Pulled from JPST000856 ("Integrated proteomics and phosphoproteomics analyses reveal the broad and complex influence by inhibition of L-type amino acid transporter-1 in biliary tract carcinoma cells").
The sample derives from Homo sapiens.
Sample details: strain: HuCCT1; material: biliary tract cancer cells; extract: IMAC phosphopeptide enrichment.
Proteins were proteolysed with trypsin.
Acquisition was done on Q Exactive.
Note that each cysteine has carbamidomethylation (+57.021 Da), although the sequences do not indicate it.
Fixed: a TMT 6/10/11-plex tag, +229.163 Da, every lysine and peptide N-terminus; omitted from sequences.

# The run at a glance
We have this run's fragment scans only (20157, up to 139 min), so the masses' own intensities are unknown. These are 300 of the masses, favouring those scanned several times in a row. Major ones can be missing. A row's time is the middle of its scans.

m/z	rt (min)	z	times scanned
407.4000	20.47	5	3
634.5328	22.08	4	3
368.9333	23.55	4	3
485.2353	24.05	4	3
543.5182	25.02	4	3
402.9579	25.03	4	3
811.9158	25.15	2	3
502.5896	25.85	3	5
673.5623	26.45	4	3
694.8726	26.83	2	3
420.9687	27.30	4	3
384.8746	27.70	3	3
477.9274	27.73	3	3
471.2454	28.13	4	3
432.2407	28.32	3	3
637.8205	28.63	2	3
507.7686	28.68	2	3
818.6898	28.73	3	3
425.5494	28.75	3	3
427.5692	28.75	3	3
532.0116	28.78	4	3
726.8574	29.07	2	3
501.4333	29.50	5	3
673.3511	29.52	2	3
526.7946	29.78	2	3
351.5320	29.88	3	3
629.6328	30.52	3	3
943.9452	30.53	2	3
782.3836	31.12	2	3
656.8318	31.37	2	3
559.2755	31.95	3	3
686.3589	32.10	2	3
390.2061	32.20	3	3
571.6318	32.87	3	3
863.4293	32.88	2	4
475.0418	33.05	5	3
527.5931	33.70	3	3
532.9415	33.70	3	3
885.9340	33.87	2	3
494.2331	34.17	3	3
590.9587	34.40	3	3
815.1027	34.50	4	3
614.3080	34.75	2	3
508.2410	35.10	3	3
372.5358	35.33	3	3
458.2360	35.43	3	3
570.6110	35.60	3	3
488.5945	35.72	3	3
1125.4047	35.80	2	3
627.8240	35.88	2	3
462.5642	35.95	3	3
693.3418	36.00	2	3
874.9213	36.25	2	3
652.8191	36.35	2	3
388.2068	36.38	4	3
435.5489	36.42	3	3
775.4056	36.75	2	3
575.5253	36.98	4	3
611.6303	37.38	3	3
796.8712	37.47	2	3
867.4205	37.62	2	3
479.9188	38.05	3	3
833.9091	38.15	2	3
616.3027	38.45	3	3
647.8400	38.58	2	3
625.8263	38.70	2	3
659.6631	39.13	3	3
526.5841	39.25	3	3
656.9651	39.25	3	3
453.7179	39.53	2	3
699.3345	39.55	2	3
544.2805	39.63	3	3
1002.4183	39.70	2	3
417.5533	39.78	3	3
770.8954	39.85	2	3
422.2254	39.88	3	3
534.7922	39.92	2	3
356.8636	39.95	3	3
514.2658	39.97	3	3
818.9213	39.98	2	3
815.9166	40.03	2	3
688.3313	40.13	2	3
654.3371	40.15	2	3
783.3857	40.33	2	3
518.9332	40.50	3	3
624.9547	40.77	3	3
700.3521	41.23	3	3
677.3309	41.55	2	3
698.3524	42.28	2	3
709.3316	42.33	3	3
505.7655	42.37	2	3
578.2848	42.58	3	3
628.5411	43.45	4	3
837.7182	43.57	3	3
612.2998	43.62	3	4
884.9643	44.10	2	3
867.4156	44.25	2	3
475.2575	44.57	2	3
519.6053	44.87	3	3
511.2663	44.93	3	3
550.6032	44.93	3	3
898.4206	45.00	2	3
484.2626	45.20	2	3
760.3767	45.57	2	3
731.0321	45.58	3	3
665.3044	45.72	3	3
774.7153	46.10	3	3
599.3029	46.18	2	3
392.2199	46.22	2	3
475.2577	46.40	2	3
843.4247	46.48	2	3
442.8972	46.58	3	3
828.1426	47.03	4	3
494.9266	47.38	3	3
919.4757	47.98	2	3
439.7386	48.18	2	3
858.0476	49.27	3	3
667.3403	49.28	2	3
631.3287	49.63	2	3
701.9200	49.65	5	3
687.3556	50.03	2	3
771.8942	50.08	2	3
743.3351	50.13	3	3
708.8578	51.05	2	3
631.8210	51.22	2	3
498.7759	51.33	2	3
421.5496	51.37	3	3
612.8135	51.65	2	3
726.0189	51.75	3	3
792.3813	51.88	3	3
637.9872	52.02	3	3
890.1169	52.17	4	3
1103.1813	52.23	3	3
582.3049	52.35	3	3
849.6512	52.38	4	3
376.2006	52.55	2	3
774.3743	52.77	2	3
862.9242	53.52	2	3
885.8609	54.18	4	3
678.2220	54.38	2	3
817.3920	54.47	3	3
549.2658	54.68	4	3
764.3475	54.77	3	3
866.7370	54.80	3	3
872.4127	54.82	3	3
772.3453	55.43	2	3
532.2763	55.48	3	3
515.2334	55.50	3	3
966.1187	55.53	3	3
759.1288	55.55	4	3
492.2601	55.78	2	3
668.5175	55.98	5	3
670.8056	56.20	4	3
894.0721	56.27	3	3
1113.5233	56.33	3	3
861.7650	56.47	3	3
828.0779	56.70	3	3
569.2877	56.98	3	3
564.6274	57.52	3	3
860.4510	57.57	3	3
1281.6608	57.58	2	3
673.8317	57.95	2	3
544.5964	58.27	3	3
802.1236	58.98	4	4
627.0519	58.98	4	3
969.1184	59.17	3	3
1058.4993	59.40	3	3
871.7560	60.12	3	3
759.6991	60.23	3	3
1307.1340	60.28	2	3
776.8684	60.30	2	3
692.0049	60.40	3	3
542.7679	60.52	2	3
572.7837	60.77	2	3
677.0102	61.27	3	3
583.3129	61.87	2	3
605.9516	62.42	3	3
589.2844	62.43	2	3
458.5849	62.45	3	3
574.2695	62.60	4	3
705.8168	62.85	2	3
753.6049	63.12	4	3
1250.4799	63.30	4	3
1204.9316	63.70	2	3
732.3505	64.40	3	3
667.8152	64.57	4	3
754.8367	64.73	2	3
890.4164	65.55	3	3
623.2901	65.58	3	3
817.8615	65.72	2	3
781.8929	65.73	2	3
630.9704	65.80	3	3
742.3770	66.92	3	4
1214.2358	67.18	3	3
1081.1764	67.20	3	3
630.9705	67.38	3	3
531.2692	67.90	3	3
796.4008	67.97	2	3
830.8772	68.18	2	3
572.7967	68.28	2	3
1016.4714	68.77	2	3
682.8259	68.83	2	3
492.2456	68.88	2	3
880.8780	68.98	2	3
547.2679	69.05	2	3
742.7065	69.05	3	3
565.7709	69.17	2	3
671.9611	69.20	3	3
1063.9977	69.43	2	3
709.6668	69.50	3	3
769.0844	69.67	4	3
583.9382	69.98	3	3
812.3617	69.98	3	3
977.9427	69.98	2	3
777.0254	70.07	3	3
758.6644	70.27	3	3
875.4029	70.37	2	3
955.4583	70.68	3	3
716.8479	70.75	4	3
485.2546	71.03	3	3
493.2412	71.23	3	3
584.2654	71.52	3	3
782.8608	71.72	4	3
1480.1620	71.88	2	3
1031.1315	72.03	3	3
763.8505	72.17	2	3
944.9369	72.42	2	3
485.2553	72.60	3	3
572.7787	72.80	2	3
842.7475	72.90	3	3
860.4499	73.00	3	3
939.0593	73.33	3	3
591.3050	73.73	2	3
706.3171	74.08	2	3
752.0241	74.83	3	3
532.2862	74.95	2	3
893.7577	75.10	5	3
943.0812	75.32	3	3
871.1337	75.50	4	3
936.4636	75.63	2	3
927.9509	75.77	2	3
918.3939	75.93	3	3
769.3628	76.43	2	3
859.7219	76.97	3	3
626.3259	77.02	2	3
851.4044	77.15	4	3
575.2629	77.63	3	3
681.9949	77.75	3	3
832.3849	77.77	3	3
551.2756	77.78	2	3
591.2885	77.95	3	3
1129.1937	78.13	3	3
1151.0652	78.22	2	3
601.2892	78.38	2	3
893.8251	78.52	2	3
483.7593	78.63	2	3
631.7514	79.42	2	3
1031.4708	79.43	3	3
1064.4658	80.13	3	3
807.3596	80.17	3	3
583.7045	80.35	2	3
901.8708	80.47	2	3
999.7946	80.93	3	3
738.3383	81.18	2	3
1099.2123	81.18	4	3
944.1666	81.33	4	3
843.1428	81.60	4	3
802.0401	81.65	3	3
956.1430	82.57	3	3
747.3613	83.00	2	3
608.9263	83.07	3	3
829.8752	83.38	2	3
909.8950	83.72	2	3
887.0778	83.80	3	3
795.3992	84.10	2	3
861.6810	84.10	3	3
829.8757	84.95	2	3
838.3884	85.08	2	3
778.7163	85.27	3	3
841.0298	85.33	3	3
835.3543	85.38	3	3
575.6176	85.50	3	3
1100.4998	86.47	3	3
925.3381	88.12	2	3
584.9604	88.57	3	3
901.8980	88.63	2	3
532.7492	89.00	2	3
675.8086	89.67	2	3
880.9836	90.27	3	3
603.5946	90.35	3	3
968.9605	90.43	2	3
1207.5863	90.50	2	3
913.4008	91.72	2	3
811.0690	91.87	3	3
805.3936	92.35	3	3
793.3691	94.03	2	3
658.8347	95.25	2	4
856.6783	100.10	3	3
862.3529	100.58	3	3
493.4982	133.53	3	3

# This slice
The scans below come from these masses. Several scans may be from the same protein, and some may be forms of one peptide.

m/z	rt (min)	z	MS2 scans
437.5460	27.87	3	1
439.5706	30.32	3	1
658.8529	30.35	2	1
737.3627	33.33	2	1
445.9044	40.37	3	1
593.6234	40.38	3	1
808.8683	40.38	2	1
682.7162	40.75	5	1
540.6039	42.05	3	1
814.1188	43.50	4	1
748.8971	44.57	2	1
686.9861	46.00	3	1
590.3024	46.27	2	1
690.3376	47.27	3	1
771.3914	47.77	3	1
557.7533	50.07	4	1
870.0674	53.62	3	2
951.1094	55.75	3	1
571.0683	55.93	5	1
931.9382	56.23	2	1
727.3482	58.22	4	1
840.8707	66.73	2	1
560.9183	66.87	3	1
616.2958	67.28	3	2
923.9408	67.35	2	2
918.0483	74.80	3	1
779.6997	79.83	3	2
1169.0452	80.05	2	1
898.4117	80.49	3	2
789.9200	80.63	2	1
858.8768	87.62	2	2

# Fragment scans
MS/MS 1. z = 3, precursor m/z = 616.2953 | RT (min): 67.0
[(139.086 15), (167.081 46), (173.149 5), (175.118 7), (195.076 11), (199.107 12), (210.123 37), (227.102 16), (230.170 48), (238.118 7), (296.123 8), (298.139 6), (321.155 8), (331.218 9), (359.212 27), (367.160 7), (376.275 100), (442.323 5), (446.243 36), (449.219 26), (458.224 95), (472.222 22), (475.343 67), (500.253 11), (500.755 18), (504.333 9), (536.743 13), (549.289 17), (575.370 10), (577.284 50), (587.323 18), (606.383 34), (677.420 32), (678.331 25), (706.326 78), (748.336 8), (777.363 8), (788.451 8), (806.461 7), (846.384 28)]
Peaks accounted for: 376.28 y1, 475.34 y2, 606.38 y3, 677.42 y4, 806.46 y5, 359.21 b1, 446.24 b2, 577.28 b3, 706.33 b4, 777.36 b5, 788.45 y5-H2O, 846.38 b6-H3PO4, 331.22 a1, 549.29 a3, 678.33 a4, 199.11 int. PE-CO, 227.10 int. PE, 298.14 int. PEA, 230.17 whole tag
Shortlist:
  ESMEAS(+79.97)PEAMVK, confident
Protein: MAP7 domain-containing protein 3 (MAP7D3, Q8IWC1)

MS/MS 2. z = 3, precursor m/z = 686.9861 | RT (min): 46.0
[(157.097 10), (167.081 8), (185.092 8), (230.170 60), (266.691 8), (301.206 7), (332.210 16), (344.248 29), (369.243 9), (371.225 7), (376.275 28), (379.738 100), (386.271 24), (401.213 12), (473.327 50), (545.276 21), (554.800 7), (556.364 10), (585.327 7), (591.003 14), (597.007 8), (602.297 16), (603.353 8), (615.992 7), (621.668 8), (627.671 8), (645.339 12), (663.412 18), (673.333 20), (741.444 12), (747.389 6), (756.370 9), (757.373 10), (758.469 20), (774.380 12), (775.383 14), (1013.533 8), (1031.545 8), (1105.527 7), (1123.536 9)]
Peaks accounted for: no ion series assigned
Shortlist: no confident match

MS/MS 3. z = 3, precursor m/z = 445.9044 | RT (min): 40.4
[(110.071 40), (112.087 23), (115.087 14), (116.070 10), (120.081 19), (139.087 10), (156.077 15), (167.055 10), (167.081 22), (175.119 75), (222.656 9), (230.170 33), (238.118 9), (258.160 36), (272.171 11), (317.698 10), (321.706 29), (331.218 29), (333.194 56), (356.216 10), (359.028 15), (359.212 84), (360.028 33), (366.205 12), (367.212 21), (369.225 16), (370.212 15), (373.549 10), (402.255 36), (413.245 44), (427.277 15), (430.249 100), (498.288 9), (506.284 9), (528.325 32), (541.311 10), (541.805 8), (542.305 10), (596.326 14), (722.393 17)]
Peaks accounted for: 175.12 y1, 331.22 y2, 222.66 y3++, 321.71 y5++, 359.21 b1, 430.25 b2, 427.28 y3-NH3, 528.33 y4-NH3, 356.22 y6-H3PO4++, 596.33 b4-H3PO4, 402.26 a2, 413.25 p-H3PO4+++, 112.09 immonium R-NH3, 230.17 whole tag
Shortlist:
  EAPS(+79.97)PTLRR, confident
Protein: Adenomatous polyposis coli protein (APC, P25054)

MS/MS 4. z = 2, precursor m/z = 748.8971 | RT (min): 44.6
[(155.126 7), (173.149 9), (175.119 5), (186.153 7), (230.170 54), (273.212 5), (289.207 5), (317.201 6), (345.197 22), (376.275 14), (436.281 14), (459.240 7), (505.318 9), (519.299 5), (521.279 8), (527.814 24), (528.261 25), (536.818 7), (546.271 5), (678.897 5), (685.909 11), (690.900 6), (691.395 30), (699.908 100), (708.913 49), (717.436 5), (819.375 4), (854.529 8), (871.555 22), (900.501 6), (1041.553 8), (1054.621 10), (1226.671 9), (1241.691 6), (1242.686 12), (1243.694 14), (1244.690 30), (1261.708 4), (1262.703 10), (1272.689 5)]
Peaks accounted for: 376.28 y1, 505.32 y2, 871.56 y5, 436.28 y5++, 345.20 b1, 459.24 b2, 854.53 y5-NH3, 1054.62 y7-H3PO4, 527.81 y7-H3PO4++, 528.26 b3-H3PO4, 317.20 a1, 699.91 p-H3PO4++, 230.17 whole tag
Shortlist:
  DNS(+79.97)PLREK, confident
Protein: Zinc finger protein 318 (ZNF318, Q5VUA4)

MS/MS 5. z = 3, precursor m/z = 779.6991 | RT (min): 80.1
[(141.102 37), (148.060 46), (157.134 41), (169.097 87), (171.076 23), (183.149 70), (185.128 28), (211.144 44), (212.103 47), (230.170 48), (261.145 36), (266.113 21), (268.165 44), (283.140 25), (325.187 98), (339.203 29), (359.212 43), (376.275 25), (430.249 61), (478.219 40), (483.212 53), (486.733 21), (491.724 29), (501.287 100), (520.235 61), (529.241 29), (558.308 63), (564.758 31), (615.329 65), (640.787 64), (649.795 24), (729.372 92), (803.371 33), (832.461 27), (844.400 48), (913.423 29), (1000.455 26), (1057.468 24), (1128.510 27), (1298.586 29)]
Peaks accounted for: 148.06 y1, 261.15 y2, 359.21 b1, 430.25 b2, 501.29 b3, 558.31 b4, 615.33 b5, 729.37 b6, 844.40 b7, 913.42 b8-H3PO4, 1000.46 b9-H3PO4, 1057.47 b10-H3PO4, 1128.51 b11-H3PO4, 268.17 int. PAV, 283.14 int. NPA, 325.19 int. PIN, 339.20 int. PAVA, 230.17 whole tag
Shortlist:
  EAAGGNDS(+79.97)SGATSPINPAVALE, tentative
  EAAGGNDSS(+79.97)GATSPINPAVALE, doubtful
Protein: Neural cell adhesion molecule L1 (L1CAM, P32004)

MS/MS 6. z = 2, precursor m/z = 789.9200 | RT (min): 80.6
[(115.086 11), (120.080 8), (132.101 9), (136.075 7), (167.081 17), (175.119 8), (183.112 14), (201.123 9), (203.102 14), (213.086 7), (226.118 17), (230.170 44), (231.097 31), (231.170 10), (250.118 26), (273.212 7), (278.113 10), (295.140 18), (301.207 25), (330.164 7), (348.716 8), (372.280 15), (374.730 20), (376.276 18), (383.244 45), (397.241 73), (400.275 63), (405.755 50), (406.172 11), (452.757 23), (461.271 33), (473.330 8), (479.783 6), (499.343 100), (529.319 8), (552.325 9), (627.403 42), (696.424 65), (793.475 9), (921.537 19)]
Peaks accounted for: 132.10 y1, 231.17 y2, 301.21 b1, 400.28 b2, 499.34 b3, 627.40 b4, 696.42 b5-H3PO4, 793.48 b6-H3PO4, 921.54 b7-H3PO4, 273.21 a1, 372.28 a2, 330.16 int. VTE, 230.17 whole tag
Shortlist:
  AVVQS(+79.97)PQVTEVL, confident
Protein: MAP7 domain-containing protein 1 (MAP7D1, Q3KQU3)

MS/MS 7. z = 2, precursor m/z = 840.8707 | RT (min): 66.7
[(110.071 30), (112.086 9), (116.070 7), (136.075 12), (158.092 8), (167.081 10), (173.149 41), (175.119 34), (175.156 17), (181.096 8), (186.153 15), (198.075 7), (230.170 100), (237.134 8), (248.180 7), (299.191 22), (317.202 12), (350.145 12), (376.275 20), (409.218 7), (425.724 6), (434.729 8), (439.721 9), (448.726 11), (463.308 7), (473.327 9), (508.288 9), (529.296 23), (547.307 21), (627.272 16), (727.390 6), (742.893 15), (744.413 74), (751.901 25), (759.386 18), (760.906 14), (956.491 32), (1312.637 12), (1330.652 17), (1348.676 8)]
Peaks accounted for: 175.12 y1, 409.22 y3, 508.29 y4, 744.41 y6, 956.49 y8, 158.09 y1-NH3, 727.39 y6-NH3, 627.27 b3-H3PO4, 350.15 int. PDH, 110.07 immonium H, 112.09 immonium R-NH3, 136.08 immonium Y, 230.17 whole tag
Shortlist:
  S(+79.97)FT(+79.97)PDHVVYAR, confident
Protein: Caveolae-associated protein 1 (CAVIN1, Q6NZI2)

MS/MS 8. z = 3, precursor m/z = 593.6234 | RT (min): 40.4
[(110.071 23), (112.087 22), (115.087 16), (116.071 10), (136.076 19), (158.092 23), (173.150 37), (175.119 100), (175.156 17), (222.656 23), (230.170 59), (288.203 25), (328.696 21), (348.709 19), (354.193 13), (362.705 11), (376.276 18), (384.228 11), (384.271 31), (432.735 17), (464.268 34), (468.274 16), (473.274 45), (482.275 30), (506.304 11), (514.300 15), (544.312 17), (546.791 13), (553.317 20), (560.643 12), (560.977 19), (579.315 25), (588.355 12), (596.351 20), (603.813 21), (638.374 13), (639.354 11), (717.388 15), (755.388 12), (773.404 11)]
Peaks accounted for: 175.12 y1, 222.66 y3++, 328.70 y5++, 158.09 y1-NH3, 638.37 y5-H2O, 639.35 y5-NH3, 560.98 p-H3PO4+++, 482.28 int. PDLR, 112.09 immonium R-NH3, 230.17 whole tag
Shortlist:
  SKS(+79.97)S(+79.97)DPDLRR, doubtful
  S(+79.97)KSS(+79.97)DPDLRR, doubtful
  S(+79.97)KS(+79.97)SDPDLRR, doubtful
Protein: Zinc finger C3H1 domain-containing protein (ZFC3H1, O60293)

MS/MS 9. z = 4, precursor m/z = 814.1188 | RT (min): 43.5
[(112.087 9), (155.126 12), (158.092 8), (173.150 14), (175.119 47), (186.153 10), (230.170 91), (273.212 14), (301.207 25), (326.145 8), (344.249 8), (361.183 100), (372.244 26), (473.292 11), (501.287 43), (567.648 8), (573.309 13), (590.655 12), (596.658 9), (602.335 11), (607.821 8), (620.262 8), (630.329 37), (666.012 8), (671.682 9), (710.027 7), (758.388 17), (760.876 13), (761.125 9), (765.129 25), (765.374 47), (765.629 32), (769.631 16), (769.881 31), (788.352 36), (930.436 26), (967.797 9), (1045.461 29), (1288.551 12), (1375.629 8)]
Peaks accounted for: 175.12 y1, 361.18 y3, 620.26 y6, 788.35 y8, 573.31 y9++, 301.21 b1, 372.24 b2, 501.29 b3, 630.33 b4, 758.39 b5, 930.44 b7, 1045.46 b8, 1288.55 b10, 158.09 y1-NH3, 607.82 y10-H3PO4++, 273.21 a1, 344.25 a2, 473.29 a3, 602.34 a4, 112.09 immonium R-NH3, 230.17 whole tag
Shortlist:
  AAEEQGDDQDS(+79.97)EKS(+79.97)KPAGSDGER, confident
Protein: Heterogeneous nuclear ribonucleoprotein U-like protein 2 (HNRNPUL2, Q1KMD3)

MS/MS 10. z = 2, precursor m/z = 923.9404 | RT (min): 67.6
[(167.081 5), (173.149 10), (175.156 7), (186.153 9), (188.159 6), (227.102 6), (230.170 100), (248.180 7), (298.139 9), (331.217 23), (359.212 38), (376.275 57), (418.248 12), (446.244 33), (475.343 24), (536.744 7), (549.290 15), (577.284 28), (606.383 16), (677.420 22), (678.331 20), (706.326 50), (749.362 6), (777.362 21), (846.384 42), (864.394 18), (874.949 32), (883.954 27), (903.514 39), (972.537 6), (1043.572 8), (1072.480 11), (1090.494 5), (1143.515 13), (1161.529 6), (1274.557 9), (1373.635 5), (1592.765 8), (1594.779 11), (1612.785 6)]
The same neutral mass as scan 1, in a different charge state. Shared peaks include scan 1's b2, b3, b4, b5, y1, y2, y3 and y4.
Peaks accounted for: 376.28 y1, 475.34 y2, 606.38 y3, 677.42 y4, 903.51 y6, 359.21 b1, 446.24 b2, 577.28 b3, 706.33 b4, 777.36 b5, 972.54 y7-H3PO4, 1043.57 y8-H3PO4, 846.38 b6-H3PO4, 1072.48 b8-H3PO4, 1143.52 b9-H3PO4, 1274.56 b10-H3PO4, 1373.64 b11-H3PO4, 331.22 a1, 418.25 a2, 549.29 a3, 678.33 a4, 874.95 p-H3PO4++, 227.10 int. PE, 298.14 int. PEA, 230.17 whole tag
Shortlist:
  ESMEAS(+79.97)PEAMVK, confident
Protein: MAP7 domain-containing protein 3 (MAP7D3, Q8IWC1)

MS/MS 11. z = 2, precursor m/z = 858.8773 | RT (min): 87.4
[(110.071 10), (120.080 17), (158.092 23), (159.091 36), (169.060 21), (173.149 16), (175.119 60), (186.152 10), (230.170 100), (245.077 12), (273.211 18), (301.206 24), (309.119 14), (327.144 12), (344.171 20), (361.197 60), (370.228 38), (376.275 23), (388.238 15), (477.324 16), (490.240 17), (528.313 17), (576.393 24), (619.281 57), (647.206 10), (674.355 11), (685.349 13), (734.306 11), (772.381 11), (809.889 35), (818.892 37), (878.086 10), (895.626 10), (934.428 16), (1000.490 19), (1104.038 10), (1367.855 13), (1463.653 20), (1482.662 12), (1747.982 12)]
Peaks accounted for: 175.12 y1, 361.20 y2, 490.24 y3, 619.28 y4, 734.31 y5, 934.43 y7, 301.21 b1, 158.09 y1-NH3, 344.17 y2-NH3, 370.23 b2-H3PO4, 685.35 b4-H3PO4, 772.38 b5-H3PO4, 1000.49 b7-H3PO4, 273.21 a1, 809.89 p-H3PO4++, 245.08 int. DE, 159.09 immonium W, 230.17 whole tag
Shortlist:
  AS(+79.97)WESLDEEWR, confident
Protein: Cdc42 effector protein 1 (CDC42EP1, Q00587)

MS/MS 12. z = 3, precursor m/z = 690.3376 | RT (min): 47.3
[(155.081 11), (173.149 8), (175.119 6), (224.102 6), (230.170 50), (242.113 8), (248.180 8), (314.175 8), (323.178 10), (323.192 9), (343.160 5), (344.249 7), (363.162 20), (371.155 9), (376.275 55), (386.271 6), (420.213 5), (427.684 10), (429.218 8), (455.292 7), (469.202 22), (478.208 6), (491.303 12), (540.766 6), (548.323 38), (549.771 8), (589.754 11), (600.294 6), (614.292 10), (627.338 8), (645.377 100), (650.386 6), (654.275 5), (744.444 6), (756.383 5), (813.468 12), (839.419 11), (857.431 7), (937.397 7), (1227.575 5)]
Peaks accounted for: 376.28 y1, 491.30 y2, 548.32 y3, 645.38 y4, 323.19 y4++, 744.44 y5, 386.27 b1, 363.16 b4++, 427.68 b5++, 478.21 b6++, 455.29 b2-H3PO4, 627.34 b4-H3PO4, 314.18 b4-H3PO4++, 756.38 b5-H3PO4, 857.43 b6-H3PO4, 937.40 b6-H2O, 429.22 b6-H3PO4++, 469.20 b6-H2O++, 549.77 b9-H3PO4++, 589.75 b9-H2O++, 1227.58 b10-H3PO4, 614.29 b10-H3PO4++, 654.28 b10-H2O++, 155.08 int. PG, 224.10 int. PGS-H2O, 242.11 int. PGS, 343.16 int. TPGS, 371.16 int. PGSE, 230.17 whole tag
Shortlist:
  RS(+79.97)GDETPGSEVPGDK, confident
Protein: Heterogeneous nuclear ribonucleoprotein U-like protein 2 (HNRNPUL2, Q1KMD3)

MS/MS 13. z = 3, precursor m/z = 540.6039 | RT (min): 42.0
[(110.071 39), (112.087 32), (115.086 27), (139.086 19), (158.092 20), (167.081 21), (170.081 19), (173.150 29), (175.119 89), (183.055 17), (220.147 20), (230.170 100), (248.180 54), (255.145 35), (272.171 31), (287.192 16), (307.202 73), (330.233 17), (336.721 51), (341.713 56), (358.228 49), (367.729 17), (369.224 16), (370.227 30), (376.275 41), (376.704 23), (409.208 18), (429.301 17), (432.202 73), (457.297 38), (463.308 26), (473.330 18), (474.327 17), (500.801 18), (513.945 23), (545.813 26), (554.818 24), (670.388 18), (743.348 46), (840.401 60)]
Peaks accounted for: 175.12 y1, 272.17 y2, 432.20 y3, 743.35 y6, 840.40 y7, 287.19 b1, 358.23 b2, 457.30 b3, 307.20 b4++, 158.09 y1-NH3, 255.15 y2-NH3, 341.71 b5-H3PO4++, 545.81 b9-H3PO4++, 330.23 a2, 429.30 a3, 409.21 int. PPVD, 112.09 immonium R-NH3, 230.17 whole tag
Shortlist:
  GAVRS(+79.97)PPVDCPR, confident
Protein: F-actin-uncapping protein LRRC16A (CARMIL1, Q5VZK9)

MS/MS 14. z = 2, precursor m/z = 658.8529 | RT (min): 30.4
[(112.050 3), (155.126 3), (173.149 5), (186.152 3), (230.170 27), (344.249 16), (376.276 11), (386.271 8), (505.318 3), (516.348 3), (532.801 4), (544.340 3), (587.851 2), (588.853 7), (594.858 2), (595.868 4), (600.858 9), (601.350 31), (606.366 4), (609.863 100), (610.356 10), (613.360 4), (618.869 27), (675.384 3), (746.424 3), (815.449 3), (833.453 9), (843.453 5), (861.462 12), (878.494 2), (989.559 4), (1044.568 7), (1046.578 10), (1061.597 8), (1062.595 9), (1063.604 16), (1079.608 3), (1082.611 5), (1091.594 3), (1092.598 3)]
Peaks accounted for: 376.28 y1, 505.32 y2, 606.37 y3, 386.27 b1, 544.34 b3, 675.38 y4-H3PO4, 746.42 y5-H3PO4, 833.45 y6-H3PO4, 613.36 b4-H3PO4, 843.45 b6-H3PO4, 516.35 a3, 609.86 p-H3PO4++, 230.17 whole tag
Shortlist:
  RSAS(+79.97)TEK, confident
Protein: MAP7 domain-containing protein 3 (MAP7D3, Q8IWC1)

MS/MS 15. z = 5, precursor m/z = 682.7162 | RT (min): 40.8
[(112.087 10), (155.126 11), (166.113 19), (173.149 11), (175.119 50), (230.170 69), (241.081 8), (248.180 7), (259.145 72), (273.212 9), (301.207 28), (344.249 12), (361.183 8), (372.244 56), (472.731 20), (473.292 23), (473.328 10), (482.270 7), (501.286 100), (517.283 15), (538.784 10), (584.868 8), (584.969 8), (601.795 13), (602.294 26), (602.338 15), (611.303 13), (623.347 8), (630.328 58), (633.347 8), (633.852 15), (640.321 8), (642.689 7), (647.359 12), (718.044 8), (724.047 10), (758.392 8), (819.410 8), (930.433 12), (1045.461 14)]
Relative to scan 9, the neutral mass is about 156.10 Da heavier. The peaks in common include that scan's b1, b2, b3, b4, b5, b7, b8 and y1. Shifted by that mass: that scan's y3 to 517.28 (y4 here).
Peaks accounted for: 175.12 y1, 166.11 y2++, 517.28 y4, 259.15 y4++, 472.73 y9++, 301.21 b1, 372.24 b2, 501.29 b3, 630.33 b4, 758.39 b5, 930.43 b7, 1045.46 b8, 273.21 a1, 344.25 a2, 473.29 a3, 112.09 immonium R-NH3, 230.17 whole tag
Shortlist:
  AAEEQGDDQDS(+79.97)EKS(+79.97)KPAGSDGERR, leaning
  AAEEQGDDQDS(+79.97)EKSKPAGS(+79.97)DGERR, doubtful
  AAEEQGDDQDSEKS(+79.97)KPAGS(+79.97)DGERR, doubtful
Protein: Heterogeneous nuclear ribonucleoprotein U-like protein 2 (HNRNPUL2, Q1KMD3)

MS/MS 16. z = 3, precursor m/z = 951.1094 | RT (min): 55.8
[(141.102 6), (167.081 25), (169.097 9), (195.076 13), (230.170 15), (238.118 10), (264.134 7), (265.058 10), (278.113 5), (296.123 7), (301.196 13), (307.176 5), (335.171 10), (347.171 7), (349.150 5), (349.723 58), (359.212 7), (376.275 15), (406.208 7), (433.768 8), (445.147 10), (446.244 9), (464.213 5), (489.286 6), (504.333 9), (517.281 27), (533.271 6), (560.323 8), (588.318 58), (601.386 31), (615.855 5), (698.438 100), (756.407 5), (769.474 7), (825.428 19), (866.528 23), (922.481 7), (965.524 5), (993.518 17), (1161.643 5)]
Peaks accounted for: 376.28 y1, 504.33 y2, 601.39 y3, 301.20 y3++, 698.44 y4, 349.72 y4++, 769.47 y5, 866.53 y6, 433.77 y6++, 359.21 b1, 446.24 b2, 517.28 b3, 588.32 b4, 756.41 b6, 615.86 y10-H3PO4++, 825.43 b7-H3PO4, 922.48 b8-H3PO4, 993.52 b9-H3PO4, 489.29 a3, 560.32 a4, 141.10 int. AP-CO, 169.10 int. AP, 265.06 int. S(+79.97)P, 230.17 whole tag
Shortlist:
  ESAAPAS(+79.97)PAPS(+79.97)PAPS(+79.97)PTPAPPQK, tentative
  ESAAPAS(+79.97)PAPS(+79.97)PAPSPT(+79.97)PAPPQK, tentative
Protein: MAP7 domain-containing protein 1 (MAP7D1, Q3KQU3)

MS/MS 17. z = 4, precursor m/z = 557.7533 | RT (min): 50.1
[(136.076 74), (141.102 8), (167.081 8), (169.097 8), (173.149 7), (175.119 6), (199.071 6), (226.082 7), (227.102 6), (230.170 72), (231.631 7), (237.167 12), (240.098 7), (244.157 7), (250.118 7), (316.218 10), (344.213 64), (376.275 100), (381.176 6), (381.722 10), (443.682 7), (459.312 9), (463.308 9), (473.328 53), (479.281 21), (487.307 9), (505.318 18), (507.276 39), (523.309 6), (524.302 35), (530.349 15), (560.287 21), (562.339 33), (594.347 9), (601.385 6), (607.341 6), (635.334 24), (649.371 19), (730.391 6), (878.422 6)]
Peaks accounted for: 376.28 y1, 505.32 y2, 562.34 y3, 649.37 y4, 344.21 b1, 507.28 b2, 635.33 b3, 878.42 b5, 487.31 y2-H2O, 244.16 y2-H2O++, 316.22 a1, 479.28 a2, 607.34 a3, 136.08 immonium Y, 230.17 whole tag
Shortlist:
  NYQQN(+0.98)Y(+79.97)QNSESGEK, tentative
  NYQQNY(+79.97)QNSESGEK picked at isotope +1, doubtful
  NYQQ(+0.98)NY(+79.97)QNSESGEK, doubtful
  NYQQNYQNS(+79.97)ESGEK picked at isotope +1, doubtful
Protein: Y-box-binding protein 1 (YBX1, P67809)

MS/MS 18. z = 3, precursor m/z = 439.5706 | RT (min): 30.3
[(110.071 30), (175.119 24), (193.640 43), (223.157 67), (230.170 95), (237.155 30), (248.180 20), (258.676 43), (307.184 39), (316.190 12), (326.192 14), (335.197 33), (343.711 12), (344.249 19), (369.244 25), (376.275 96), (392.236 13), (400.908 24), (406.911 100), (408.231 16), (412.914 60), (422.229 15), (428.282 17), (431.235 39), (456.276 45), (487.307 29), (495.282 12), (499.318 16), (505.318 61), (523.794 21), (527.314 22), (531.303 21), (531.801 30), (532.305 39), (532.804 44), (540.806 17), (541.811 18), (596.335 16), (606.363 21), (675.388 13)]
The same neutral mass as scan 14, at another charge and at about the same time. The peaks in common include scan 14's y1, y2 and y3.
Peaks accounted for: 376.28 y1, 505.32 y2, 606.36 y3, 193.64 b1++, 237.16 b2++, 487.31 y2-H2O, 675.39 y4-H3PO4, 456.28 b2-NH3, 527.31 b3-NH3, 307.18 b4-H3PO4++, 422.23 b6-H3PO4++, 406.91 p-H3PO4+++, 230.17 whole tag
Shortlist:
  RSAS(+79.97)TEK, fairly confident
Protein: MAP7 domain-containing protein 3 (MAP7D3, Q8IWC1)

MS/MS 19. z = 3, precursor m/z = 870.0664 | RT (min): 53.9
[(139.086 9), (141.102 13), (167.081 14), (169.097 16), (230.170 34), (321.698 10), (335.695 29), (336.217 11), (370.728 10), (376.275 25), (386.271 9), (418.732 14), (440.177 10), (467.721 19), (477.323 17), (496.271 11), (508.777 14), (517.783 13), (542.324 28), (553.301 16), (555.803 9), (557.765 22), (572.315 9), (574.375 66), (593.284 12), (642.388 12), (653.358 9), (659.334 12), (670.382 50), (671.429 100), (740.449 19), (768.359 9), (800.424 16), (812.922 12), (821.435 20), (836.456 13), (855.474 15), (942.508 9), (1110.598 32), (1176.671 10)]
Peaks accounted for: 376.28 y1, 477.32 y2, 574.38 y3, 671.43 y4, 336.22 y4++, 386.27 b1, 768.36 b4, 740.45 y5-H3PO4, 370.73 y5-H3PO4++, 855.47 y6-H3PO4, 942.51 y7-H3PO4, 1110.60 y9-H3PO4, 555.80 y9-H3PO4++, 542.32 b3-H3PO4, 670.38 b4-H3PO4, 335.70 b4-H3PO4++, 467.72 b6-H3PO4++, 141.10 int. PA-CO, 169.10 int. PA, 230.17 whole tag
Shortlist:
  RSS(+79.97)QPS(+79.97)PTAVPASDS(+79.97)PPTK, tentative
  RS(+79.97)SQPS(+79.97)PTAVPASDS(+79.97)PPTK, tentative
Protein: MAP7 domain-containing protein 1 (MAP7D1, Q3KQU3)

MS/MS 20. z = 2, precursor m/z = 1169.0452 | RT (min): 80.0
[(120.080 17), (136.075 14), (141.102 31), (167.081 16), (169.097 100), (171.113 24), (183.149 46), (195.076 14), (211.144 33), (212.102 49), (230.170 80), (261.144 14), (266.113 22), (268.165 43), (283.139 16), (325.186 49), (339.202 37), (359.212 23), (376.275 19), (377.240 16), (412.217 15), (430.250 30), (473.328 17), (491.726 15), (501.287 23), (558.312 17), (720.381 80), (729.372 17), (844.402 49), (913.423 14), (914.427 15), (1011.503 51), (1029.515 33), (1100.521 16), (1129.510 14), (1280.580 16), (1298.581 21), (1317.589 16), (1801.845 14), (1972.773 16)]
Peaks accounted for: 261.14 y2, 359.21 b1, 430.25 b2, 501.29 b3, 558.31 b4, 729.37 b6, 844.40 b7, 913.42 b8-H2O, 1129.51 b11-NH3, 230.17 whole tag, 914.43 b8-H2O isotope
Shortlist:
  EAAGGNDSSGATS(+79.97)PINPAVALE, tentative
  EAAGGNDS(+79.97)SGATSPINPAVALE, doubtful
  EAAGGNDSS(+79.97)GATSPINPAVALE, doubtful
  EAAGGNDSSGAT(+79.97)SPINPAVALE, doubtful
Protein: Neural cell adhesion molecule L1 (L1CAM, P32004)

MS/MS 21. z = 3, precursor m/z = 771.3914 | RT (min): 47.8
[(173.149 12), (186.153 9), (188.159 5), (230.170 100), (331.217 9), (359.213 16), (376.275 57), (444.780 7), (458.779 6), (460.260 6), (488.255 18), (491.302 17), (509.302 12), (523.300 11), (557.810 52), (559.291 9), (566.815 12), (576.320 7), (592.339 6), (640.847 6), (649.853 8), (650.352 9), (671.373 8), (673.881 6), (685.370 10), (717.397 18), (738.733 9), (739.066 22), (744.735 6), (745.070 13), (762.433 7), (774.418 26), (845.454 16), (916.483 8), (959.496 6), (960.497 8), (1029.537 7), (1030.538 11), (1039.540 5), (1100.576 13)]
Peaks accounted for: 376.28 y1, 491.30 y2, 717.40 y4, 774.42 y5, 845.45 y6, 1100.58 y9, 359.21 b1, 488.26 b2, 559.29 b3, 458.78 b4++, 523.30 b5++, 557.81 b6-H3PO4++, 649.85 b8-H3PO4++, 685.37 b9-H3PO4++, 331.22 a1, 460.26 a2, 738.73 p-H3PO4+++, 230.17 whole tag, 650.35 b8-H3PO4++ isotope, 739.07 p-H3PO4+++ isotope
Shortlist:
  EEAKES(+79.97)PSAAGPEDK, confident
Protein: MAP7 domain-containing protein 1 (MAP7D1, Q3KQU3)

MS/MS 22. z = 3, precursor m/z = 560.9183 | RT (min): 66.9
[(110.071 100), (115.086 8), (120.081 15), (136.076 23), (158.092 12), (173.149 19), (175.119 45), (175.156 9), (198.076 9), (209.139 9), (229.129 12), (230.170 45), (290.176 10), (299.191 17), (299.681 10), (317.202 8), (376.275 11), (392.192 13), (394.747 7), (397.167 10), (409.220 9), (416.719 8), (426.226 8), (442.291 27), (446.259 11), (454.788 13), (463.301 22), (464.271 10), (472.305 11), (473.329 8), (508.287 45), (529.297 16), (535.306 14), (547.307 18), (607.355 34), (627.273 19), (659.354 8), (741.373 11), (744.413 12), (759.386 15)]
The same neutral mass as scan 7, at another charge and at about the same time. Shared peaks include that scan's y1, y3, y4 and y6.
Peaks accounted for: 175.12 y1, 409.22 y3, 508.29 y4, 607.36 y5, 744.41 y6, 397.17 b1, 158.09 y1-NH3, 229.13 y2-NH3, 392.19 y3-NH3, 446.26 b2-H3PO4, 627.27 b3-H3PO4, 110.07 immonium H, 120.08 immonium F, 136.08 immonium Y, 230.17 whole tag
Shortlist:
  S(+79.97)FT(+79.97)PDHVVYAR, confident
Protein: Caveolae-associated protein 1 (CAVIN1, Q6NZI2)

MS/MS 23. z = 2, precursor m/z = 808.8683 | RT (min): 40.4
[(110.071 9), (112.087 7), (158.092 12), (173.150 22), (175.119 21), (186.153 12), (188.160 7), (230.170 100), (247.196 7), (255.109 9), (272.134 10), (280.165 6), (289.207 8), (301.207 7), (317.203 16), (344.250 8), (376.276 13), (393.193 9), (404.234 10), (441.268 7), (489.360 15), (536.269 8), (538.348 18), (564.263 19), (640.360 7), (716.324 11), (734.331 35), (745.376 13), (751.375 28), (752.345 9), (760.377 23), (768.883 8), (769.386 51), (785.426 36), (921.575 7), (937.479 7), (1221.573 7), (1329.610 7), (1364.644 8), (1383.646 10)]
Peaks accounted for: 175.12 y1, 785.43 y7, 317.20 b1, 404.23 b2, 564.26 b3, 158.09 y1-NH3, 272.13 y2-NH3, 734.33 b5-H3PO4, 289.21 a1, 536.27 a3, 112.09 immonium R-NH3, 230.17 whole tag
Shortlist:
  SSCST(+79.97)PLSQANR, leaning
  SSCS(+79.97)TPLSQANR, doubtful
Protein: Eukaryotic translation initiation factor 4E transporter (EIF4ENIF1, Q9NRA8)

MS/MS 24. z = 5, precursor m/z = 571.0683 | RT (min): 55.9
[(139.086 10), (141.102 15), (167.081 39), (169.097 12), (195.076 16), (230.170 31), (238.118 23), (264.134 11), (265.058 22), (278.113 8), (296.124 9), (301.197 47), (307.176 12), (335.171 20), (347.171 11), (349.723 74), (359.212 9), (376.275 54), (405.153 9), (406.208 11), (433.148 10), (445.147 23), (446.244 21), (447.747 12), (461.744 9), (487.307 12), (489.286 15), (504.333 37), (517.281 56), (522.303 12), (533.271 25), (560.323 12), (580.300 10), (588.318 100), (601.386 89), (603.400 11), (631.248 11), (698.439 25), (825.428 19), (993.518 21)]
Peaks accounted for: 376.28 y1, 504.33 y2, 601.39 y3, 301.20 y3++, 698.44 y4, 349.72 y4++, 359.21 b1, 446.24 b2, 517.28 b3, 588.32 b4, 487.31 y2-NH3, 825.43 b7-H3PO4, 993.52 b9-H3PO4, 489.29 a3, 560.32 a4, 141.10 int. AP-CO, 169.10 int. AP, 265.06 int. S(+79.97)P, 433.15 int. PAS(+79.97)P, 631.25 int. PAPS(+79.97)PT, 230.17 whole tag
Shortlist:
  ESAAPAS(+79.97)PAPS(+79.97)PAPS(+79.97)PTPAPPQK, tentative
  ESAAPAS(+79.97)PAPSPAPS(+79.97)PT(+79.97)PAPPQK, doubtful
  ESAAPAS(+79.97)PAPS(+79.97)PAPSPT(+79.97)PAPPQK, doubtful
Protein: MAP7 domain-containing protein 1 (MAP7D1, Q3KQU3)

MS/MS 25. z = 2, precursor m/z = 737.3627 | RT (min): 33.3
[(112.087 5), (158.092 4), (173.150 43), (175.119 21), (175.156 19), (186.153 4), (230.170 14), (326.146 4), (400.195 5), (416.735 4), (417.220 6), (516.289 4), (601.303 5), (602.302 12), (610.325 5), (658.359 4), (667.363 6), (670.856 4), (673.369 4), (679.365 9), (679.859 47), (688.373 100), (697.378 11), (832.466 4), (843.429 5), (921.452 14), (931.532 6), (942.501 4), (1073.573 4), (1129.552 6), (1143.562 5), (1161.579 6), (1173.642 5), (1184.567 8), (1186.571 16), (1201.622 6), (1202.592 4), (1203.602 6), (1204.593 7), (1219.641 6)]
Peaks accounted for: 175.12 y1, 417.22 y4, 516.29 y5, 921.45 y9, 158.09 y1-NH3, 400.20 y4-NH3, 1073.57 b9-H3PO4, 1201.62 b10-H3PO4, 688.37 p-H3PO4++, 112.09 immonium R-NH3, 230.17 whole tag
Shortlist:
  S(+79.97)RGQGYVGGQR, confident
Protein: Heterogeneous nuclear ribonucleoprotein U-like protein 2 (HNRNPUL2, Q1KMD3)

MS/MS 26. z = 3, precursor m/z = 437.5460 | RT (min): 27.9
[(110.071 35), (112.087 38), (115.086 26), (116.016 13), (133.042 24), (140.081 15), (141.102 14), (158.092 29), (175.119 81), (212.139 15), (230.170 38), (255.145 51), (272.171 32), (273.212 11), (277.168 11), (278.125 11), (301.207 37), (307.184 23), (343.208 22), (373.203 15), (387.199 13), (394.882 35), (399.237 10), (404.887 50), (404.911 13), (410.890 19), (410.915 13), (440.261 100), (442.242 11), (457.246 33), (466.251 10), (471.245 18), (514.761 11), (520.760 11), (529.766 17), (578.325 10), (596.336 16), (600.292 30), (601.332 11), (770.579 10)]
Peaks accounted for: 175.12 y1, 272.17 y2, 343.21 y3, 440.26 y4, 600.29 y5, 301.21 b1, 158.09 y1-NH3, 255.15 y2-NH3, 307.18 b4-H3PO4++, 387.20 b5-H3PO4++, 471.25 b7-H3PO4++, 273.21 a1, 404.89 p-H3PO4+++, 112.09 immonium R-NH3, 133.04 immonium C(cam), 230.17 whole tag
Shortlist:
  ASS(+79.97)RCPAPR, tentative
  AS(+79.97)SRCPAPR, doubtful
Protein: Antigen peptide transporter 1 (TAP1, Q03518)

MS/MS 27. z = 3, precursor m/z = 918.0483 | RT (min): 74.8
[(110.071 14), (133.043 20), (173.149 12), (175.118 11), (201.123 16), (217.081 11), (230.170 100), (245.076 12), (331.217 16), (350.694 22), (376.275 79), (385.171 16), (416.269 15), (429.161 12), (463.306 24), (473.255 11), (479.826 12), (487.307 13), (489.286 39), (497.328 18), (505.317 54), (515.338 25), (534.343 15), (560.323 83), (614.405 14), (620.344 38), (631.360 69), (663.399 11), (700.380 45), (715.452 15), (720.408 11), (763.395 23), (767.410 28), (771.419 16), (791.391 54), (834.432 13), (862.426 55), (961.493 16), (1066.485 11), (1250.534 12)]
Peaks accounted for: 376.28 y1, 463.31 y2, 534.34 y3, 720.41 y5, 416.27 b2, 515.34 b3, 614.41 b4, 715.45 b5, 497.33 b3-H2O, 230.17 whole tag
Shortlist:
  SVVVTLNDS(+79.97)DDS(+79.97)ES(+79.97)DGEASK, tentative
  SVVVT(+79.97)LNDS(+79.97)DDSES(+79.97)DGEASK, doubtful
  SVVVT(+79.97)LNDSDDS(+79.97)ES(+79.97)DGEASK, doubtful
Protein: Zinc finger C3H1 domain-containing protein (ZFC3H1, O60293), if the peptide is right

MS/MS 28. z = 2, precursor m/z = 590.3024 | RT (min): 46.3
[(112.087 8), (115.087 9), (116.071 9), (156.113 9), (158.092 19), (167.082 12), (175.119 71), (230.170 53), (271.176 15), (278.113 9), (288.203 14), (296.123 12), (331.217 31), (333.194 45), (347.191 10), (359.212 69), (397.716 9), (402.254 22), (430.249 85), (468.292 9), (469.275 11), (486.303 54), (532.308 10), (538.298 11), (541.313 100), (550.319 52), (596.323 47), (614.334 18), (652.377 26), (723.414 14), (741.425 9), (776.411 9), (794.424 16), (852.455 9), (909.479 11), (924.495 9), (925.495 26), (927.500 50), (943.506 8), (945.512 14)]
Relative to scan 3, the neutral mass is about 156.10 Da lighter. Shared peaks include that scan's b1, b2 and y1.
Peaks accounted for: 175.12 y1, 288.20 y2, 486.30 y4, 359.21 b1, 430.25 b2, 158.09 y1-NH3, 271.18 y2-NH3, 468.29 y4-H2O, 469.28 y4-NH3, 652.38 y6-H3PO4, 723.41 y7-H3PO4, 596.32 b4-H3PO4, 794.42 b6-H3PO4, 331.22 a1, 402.25 a2, 541.31 p-H3PO4++, 112.09 immonium R-NH3, 230.17 whole tag
Shortlist:
  EAPS(+79.97)PTLR, confident
Protein: Adenomatous polyposis coli protein (APC, P25054)

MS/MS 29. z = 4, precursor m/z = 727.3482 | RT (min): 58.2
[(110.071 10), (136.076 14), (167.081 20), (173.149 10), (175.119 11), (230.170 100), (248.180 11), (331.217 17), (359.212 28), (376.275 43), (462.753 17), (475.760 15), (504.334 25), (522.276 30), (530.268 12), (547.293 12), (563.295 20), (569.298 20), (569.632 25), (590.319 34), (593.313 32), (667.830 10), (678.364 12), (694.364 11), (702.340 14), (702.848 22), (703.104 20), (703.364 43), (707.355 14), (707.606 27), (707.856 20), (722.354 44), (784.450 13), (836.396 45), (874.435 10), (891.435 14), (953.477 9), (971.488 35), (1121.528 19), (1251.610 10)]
Peaks accounted for: 376.28 y1, 504.33 y2, 590.32 y7++, 703.36 y9++, 359.21 b1, 522.28 b2, 593.31 b3, 722.35 b4, 836.40 b5, 1121.53 b8, 667.83 b10++, 694.36 y9-H2O++, 702.34 b11-H3PO4++, 331.22 a1, 702.85 p-H3PO4++++, 530.27 int. PEFR, 136.08 immonium Y, 230.17 whole tag, 703.10 p-H3PO4++++ isotope
Shortlist:
  EYAENIGDGRS(+79.97)PEFRENEQK, confident
Protein: Beta-catenin-like protein 1 (CTNNBL1, Q8WYA6)

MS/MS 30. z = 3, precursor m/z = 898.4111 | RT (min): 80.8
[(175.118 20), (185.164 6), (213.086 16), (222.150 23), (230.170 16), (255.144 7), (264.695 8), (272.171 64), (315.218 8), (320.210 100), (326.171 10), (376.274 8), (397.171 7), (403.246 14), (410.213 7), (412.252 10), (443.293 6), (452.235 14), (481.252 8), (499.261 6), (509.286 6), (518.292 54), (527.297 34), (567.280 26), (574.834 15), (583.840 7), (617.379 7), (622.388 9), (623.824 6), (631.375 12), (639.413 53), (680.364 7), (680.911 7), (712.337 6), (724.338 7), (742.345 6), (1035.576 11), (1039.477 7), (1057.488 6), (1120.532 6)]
Peaks accounted for: 175.12 y1, 272.17 y2, 443.29 b2, 222.15 b2++, 567.28 b8++, 623.82 b9++, 680.36 b10++, 255.14 y2-NH3, 499.26 y5-H3PO4, 742.35 y7-H3PO4, 639.41 b4-H3PO4, 320.21 b4-H3PO4++, 412.25 b6-H3PO4++, 452.24 b6-H2O++, 1035.58 b8-H3PO4, 518.29 b8-H3PO4++, 574.83 b9-H3PO4++, 631.38 b10-H3PO4++, 680.91 b11-H3PO4++, 213.09 int. PD, 326.17 int. PDI, 397.17 int. PSPD, 230.17 whole tag
Shortlist:
  GRLT(+79.97)PSPDIIVLS(+79.97)DNEASS(+79.97)PR, leaning
Protein: Transcriptional repressor p66-beta (GATAD2B, Q8WXI9), if the peptide is right

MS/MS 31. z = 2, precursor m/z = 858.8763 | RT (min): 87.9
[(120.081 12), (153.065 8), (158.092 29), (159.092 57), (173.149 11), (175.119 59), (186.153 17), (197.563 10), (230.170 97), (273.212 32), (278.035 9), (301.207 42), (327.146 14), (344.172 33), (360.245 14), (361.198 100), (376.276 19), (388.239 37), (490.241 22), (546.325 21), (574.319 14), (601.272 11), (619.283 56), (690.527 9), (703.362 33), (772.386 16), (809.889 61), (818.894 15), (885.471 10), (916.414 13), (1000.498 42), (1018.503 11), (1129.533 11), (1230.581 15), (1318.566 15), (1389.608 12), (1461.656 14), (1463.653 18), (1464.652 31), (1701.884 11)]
The same precursor as scan 11. A modification may sit on another residue here, which would move the fragments between the two sites. Shared peaks include that scan's b1, y1, y2, y3 and y4.
Peaks accounted for: 175.12 y1, 361.20 y2, 490.24 y3, 619.28 y4, 301.21 b1, 388.24 b2, 574.32 b3, 703.36 b4, 158.09 y1-NH3, 344.17 y2-NH3, 601.27 y4-H2O, 916.41 y7-H3PO4, 1318.57 y10-H3PO4, 772.39 b5-H3PO4, 885.47 b6-H3PO4, 1000.50 b7-H3PO4, 1129.53 b8-H3PO4, 273.21 a1, 360.25 a2, 546.33 a3, 809.89 p-H3PO4++, 159.09 immonium W, 230.17 whole tag
Shortlist:
  ASWES(+79.97)LDEEWR, confident
Protein: Cdc42 effector protein 1 (CDC42EP1, Q00587)

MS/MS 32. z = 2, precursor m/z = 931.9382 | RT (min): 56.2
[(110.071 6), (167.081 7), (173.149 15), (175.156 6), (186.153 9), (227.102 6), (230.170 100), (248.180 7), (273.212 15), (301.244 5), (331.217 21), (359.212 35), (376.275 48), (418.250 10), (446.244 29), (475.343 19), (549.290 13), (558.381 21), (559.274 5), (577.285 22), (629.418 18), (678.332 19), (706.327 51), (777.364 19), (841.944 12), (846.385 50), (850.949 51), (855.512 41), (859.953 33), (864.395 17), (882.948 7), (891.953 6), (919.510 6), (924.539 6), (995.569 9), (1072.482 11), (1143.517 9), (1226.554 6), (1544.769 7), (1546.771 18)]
Against scan 10, this peptide measures about 16.00 Da heavier. Recurring here: that scan's b1, b2, b3, b4, b5, y1 and y2. Shifted by that mass: that scan's y6 to 919.51.
Peaks accounted for: 376.28 y1, 475.34 y2, 919.51 y6, 359.21 b1, 446.24 b2, 577.29 b3, 706.33 b4, 777.36 b5, 558.38 y3-CH4SO, 629.42 y4-CH4SO, 855.51 y6-CH4SO, 559.27 b3-H2O, 846.39 b6-H3PO4, 1072.48 b8-H3PO4, 1143.52 b9-H3PO4, 331.22 a1, 418.25 a2, 549.29 a3, 678.33 a4, 882.95 p-H3PO4++, 227.10 int. PE, 230.17 whole tag
Shortlist:
  ESMEAS(+79.97)PEAM(+15.99)VK, confident
Protein: MAP7 domain-containing protein 3 (MAP7D3, Q8IWC1)

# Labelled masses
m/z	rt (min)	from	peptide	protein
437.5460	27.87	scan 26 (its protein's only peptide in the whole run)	ASS(+79.97)RCPAPR (site uncertain)	TAP1 (rests on one peptide)
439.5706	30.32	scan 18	RSAS(+79.97)TEK	MAP7D3
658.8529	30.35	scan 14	RSAS(+79.97)TEK	MAP7D3
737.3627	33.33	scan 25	S(+79.97)RGQGYVGGQR	HNRNPUL2
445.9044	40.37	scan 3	EAPS(+79.97)PTLRR	APC
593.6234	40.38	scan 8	SKS(+79.97)S(+79.97)DPDLRR (site uncertain)	ZFC3H1
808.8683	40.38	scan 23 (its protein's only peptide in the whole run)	SSCST(+79.97)PLSQANR (site uncertain)	EIF4ENIF1 (rests on one peptide)
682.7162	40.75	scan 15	AAEEQGDDQDS(+79.97)EKS(+79.97)KPAGSDGERR (site uncertain)	HNRNPUL2
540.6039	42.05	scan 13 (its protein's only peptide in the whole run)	GAVRS(+79.97)PPVDCPR	CARMIL1 (rests on one peptide)
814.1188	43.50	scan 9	AAEEQGDDQDS(+79.97)EKS(+79.97)KPAGSDGER	HNRNPUL2
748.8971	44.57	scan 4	DNS(+79.97)PLREK	ZNF318
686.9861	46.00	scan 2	no label	-
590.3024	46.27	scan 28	EAPS(+79.97)PTLR	APC
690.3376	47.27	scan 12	RS(+79.97)GDETPGSEVPGDK	HNRNPUL2
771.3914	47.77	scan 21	EEAKES(+79.97)PSAAGPEDK	MAP7D1
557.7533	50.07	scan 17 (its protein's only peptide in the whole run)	NYQQN(+0.98)Y(+79.97)QNSESGEK (modification uncertain)	YBX1 (rests on one peptide)
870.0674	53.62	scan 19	RSS(+79.97)QPS(+79.97)PTAVPASDS(+79.97)PPTK (site uncertain)	MAP7D1
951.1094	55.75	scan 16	ESAAPAS(+79.97)PAPS(+79.97)PAPS(+79.97)PTPAPPQK (site uncertain)	MAP7D1
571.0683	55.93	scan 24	ESAAPAS(+79.97)PAPS(+79.97)PAPS(+79.97)PTPAPPQK (site uncertain)	MAP7D1
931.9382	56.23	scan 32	ESMEAS(+79.97)PEAM(+15.99)VK	MAP7D3
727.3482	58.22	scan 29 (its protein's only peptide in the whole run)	EYAENIGDGRS(+79.97)PEFRENEQK	CTNNBL1 (rests on one peptide)
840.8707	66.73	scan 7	S(+79.97)FT(+79.97)PDHVVYAR	CAVIN1
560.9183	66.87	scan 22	S(+79.97)FT(+79.97)PDHVVYAR	CAVIN1
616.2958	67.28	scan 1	ESMEAS(+79.97)PEAMVK	MAP7D3
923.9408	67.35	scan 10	ESMEAS(+79.97)PEAMVK	MAP7D3
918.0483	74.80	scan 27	SVVVTLNDS(+79.97)DDS(+79.97)ES(+79.97)DGEASK (uncertain)	ZFC3H1, if the peptide is right
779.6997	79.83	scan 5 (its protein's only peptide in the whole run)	EAAGGNDS(+79.97)SGATSPINPAVALE (site uncertain)	L1CAM (rests on one peptide)
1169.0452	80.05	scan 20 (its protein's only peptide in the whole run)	EAAGGNDSSGATS(+79.97)PINPAVALE (site uncertain)	L1CAM (rests on one peptide)
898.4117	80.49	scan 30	GRLT(+79.97)PSPDIIVLS(+79.97)DNEASS(+79.97)PR (uncertain)	GATAD2B, if the peptide is right
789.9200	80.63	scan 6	AVVQS(+79.97)PQVTEVL	MAP7D1
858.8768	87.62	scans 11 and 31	ASWES(+79.97)LDEEWR	CDC42EP1

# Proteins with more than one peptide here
- Scans 1, 10, 14, 18 and 32: 2 peptides of MAP7 domain-containing protein 3 (MAP7D3, Q8IWC1). These scans cover residues 182-188 and 436-447 of its 876 residues.
- Scans 3 and 28: 2 peptides of Adenomatous polyposis coli protein (APC, P25054). These scans cover residues 2446-2454 of its 2843 residues.
- Scans 6, 16, 19, 21 and 24: 4 peptides of MAP7 domain-containing protein 1 (MAP7D1, Q3KQU3). These scans cover residues 111-129, 512-526, 538-560 and 830-841 of its 841 residues.
- Scans 9, 12, 15 and 25: 4 peptides of Heterogeneous nuclear ribonucleoprotein U-like protein 2 (HNRNPUL2, Q1KMD3). These scans cover residues 160-198 and 655-665 of its 747 residues.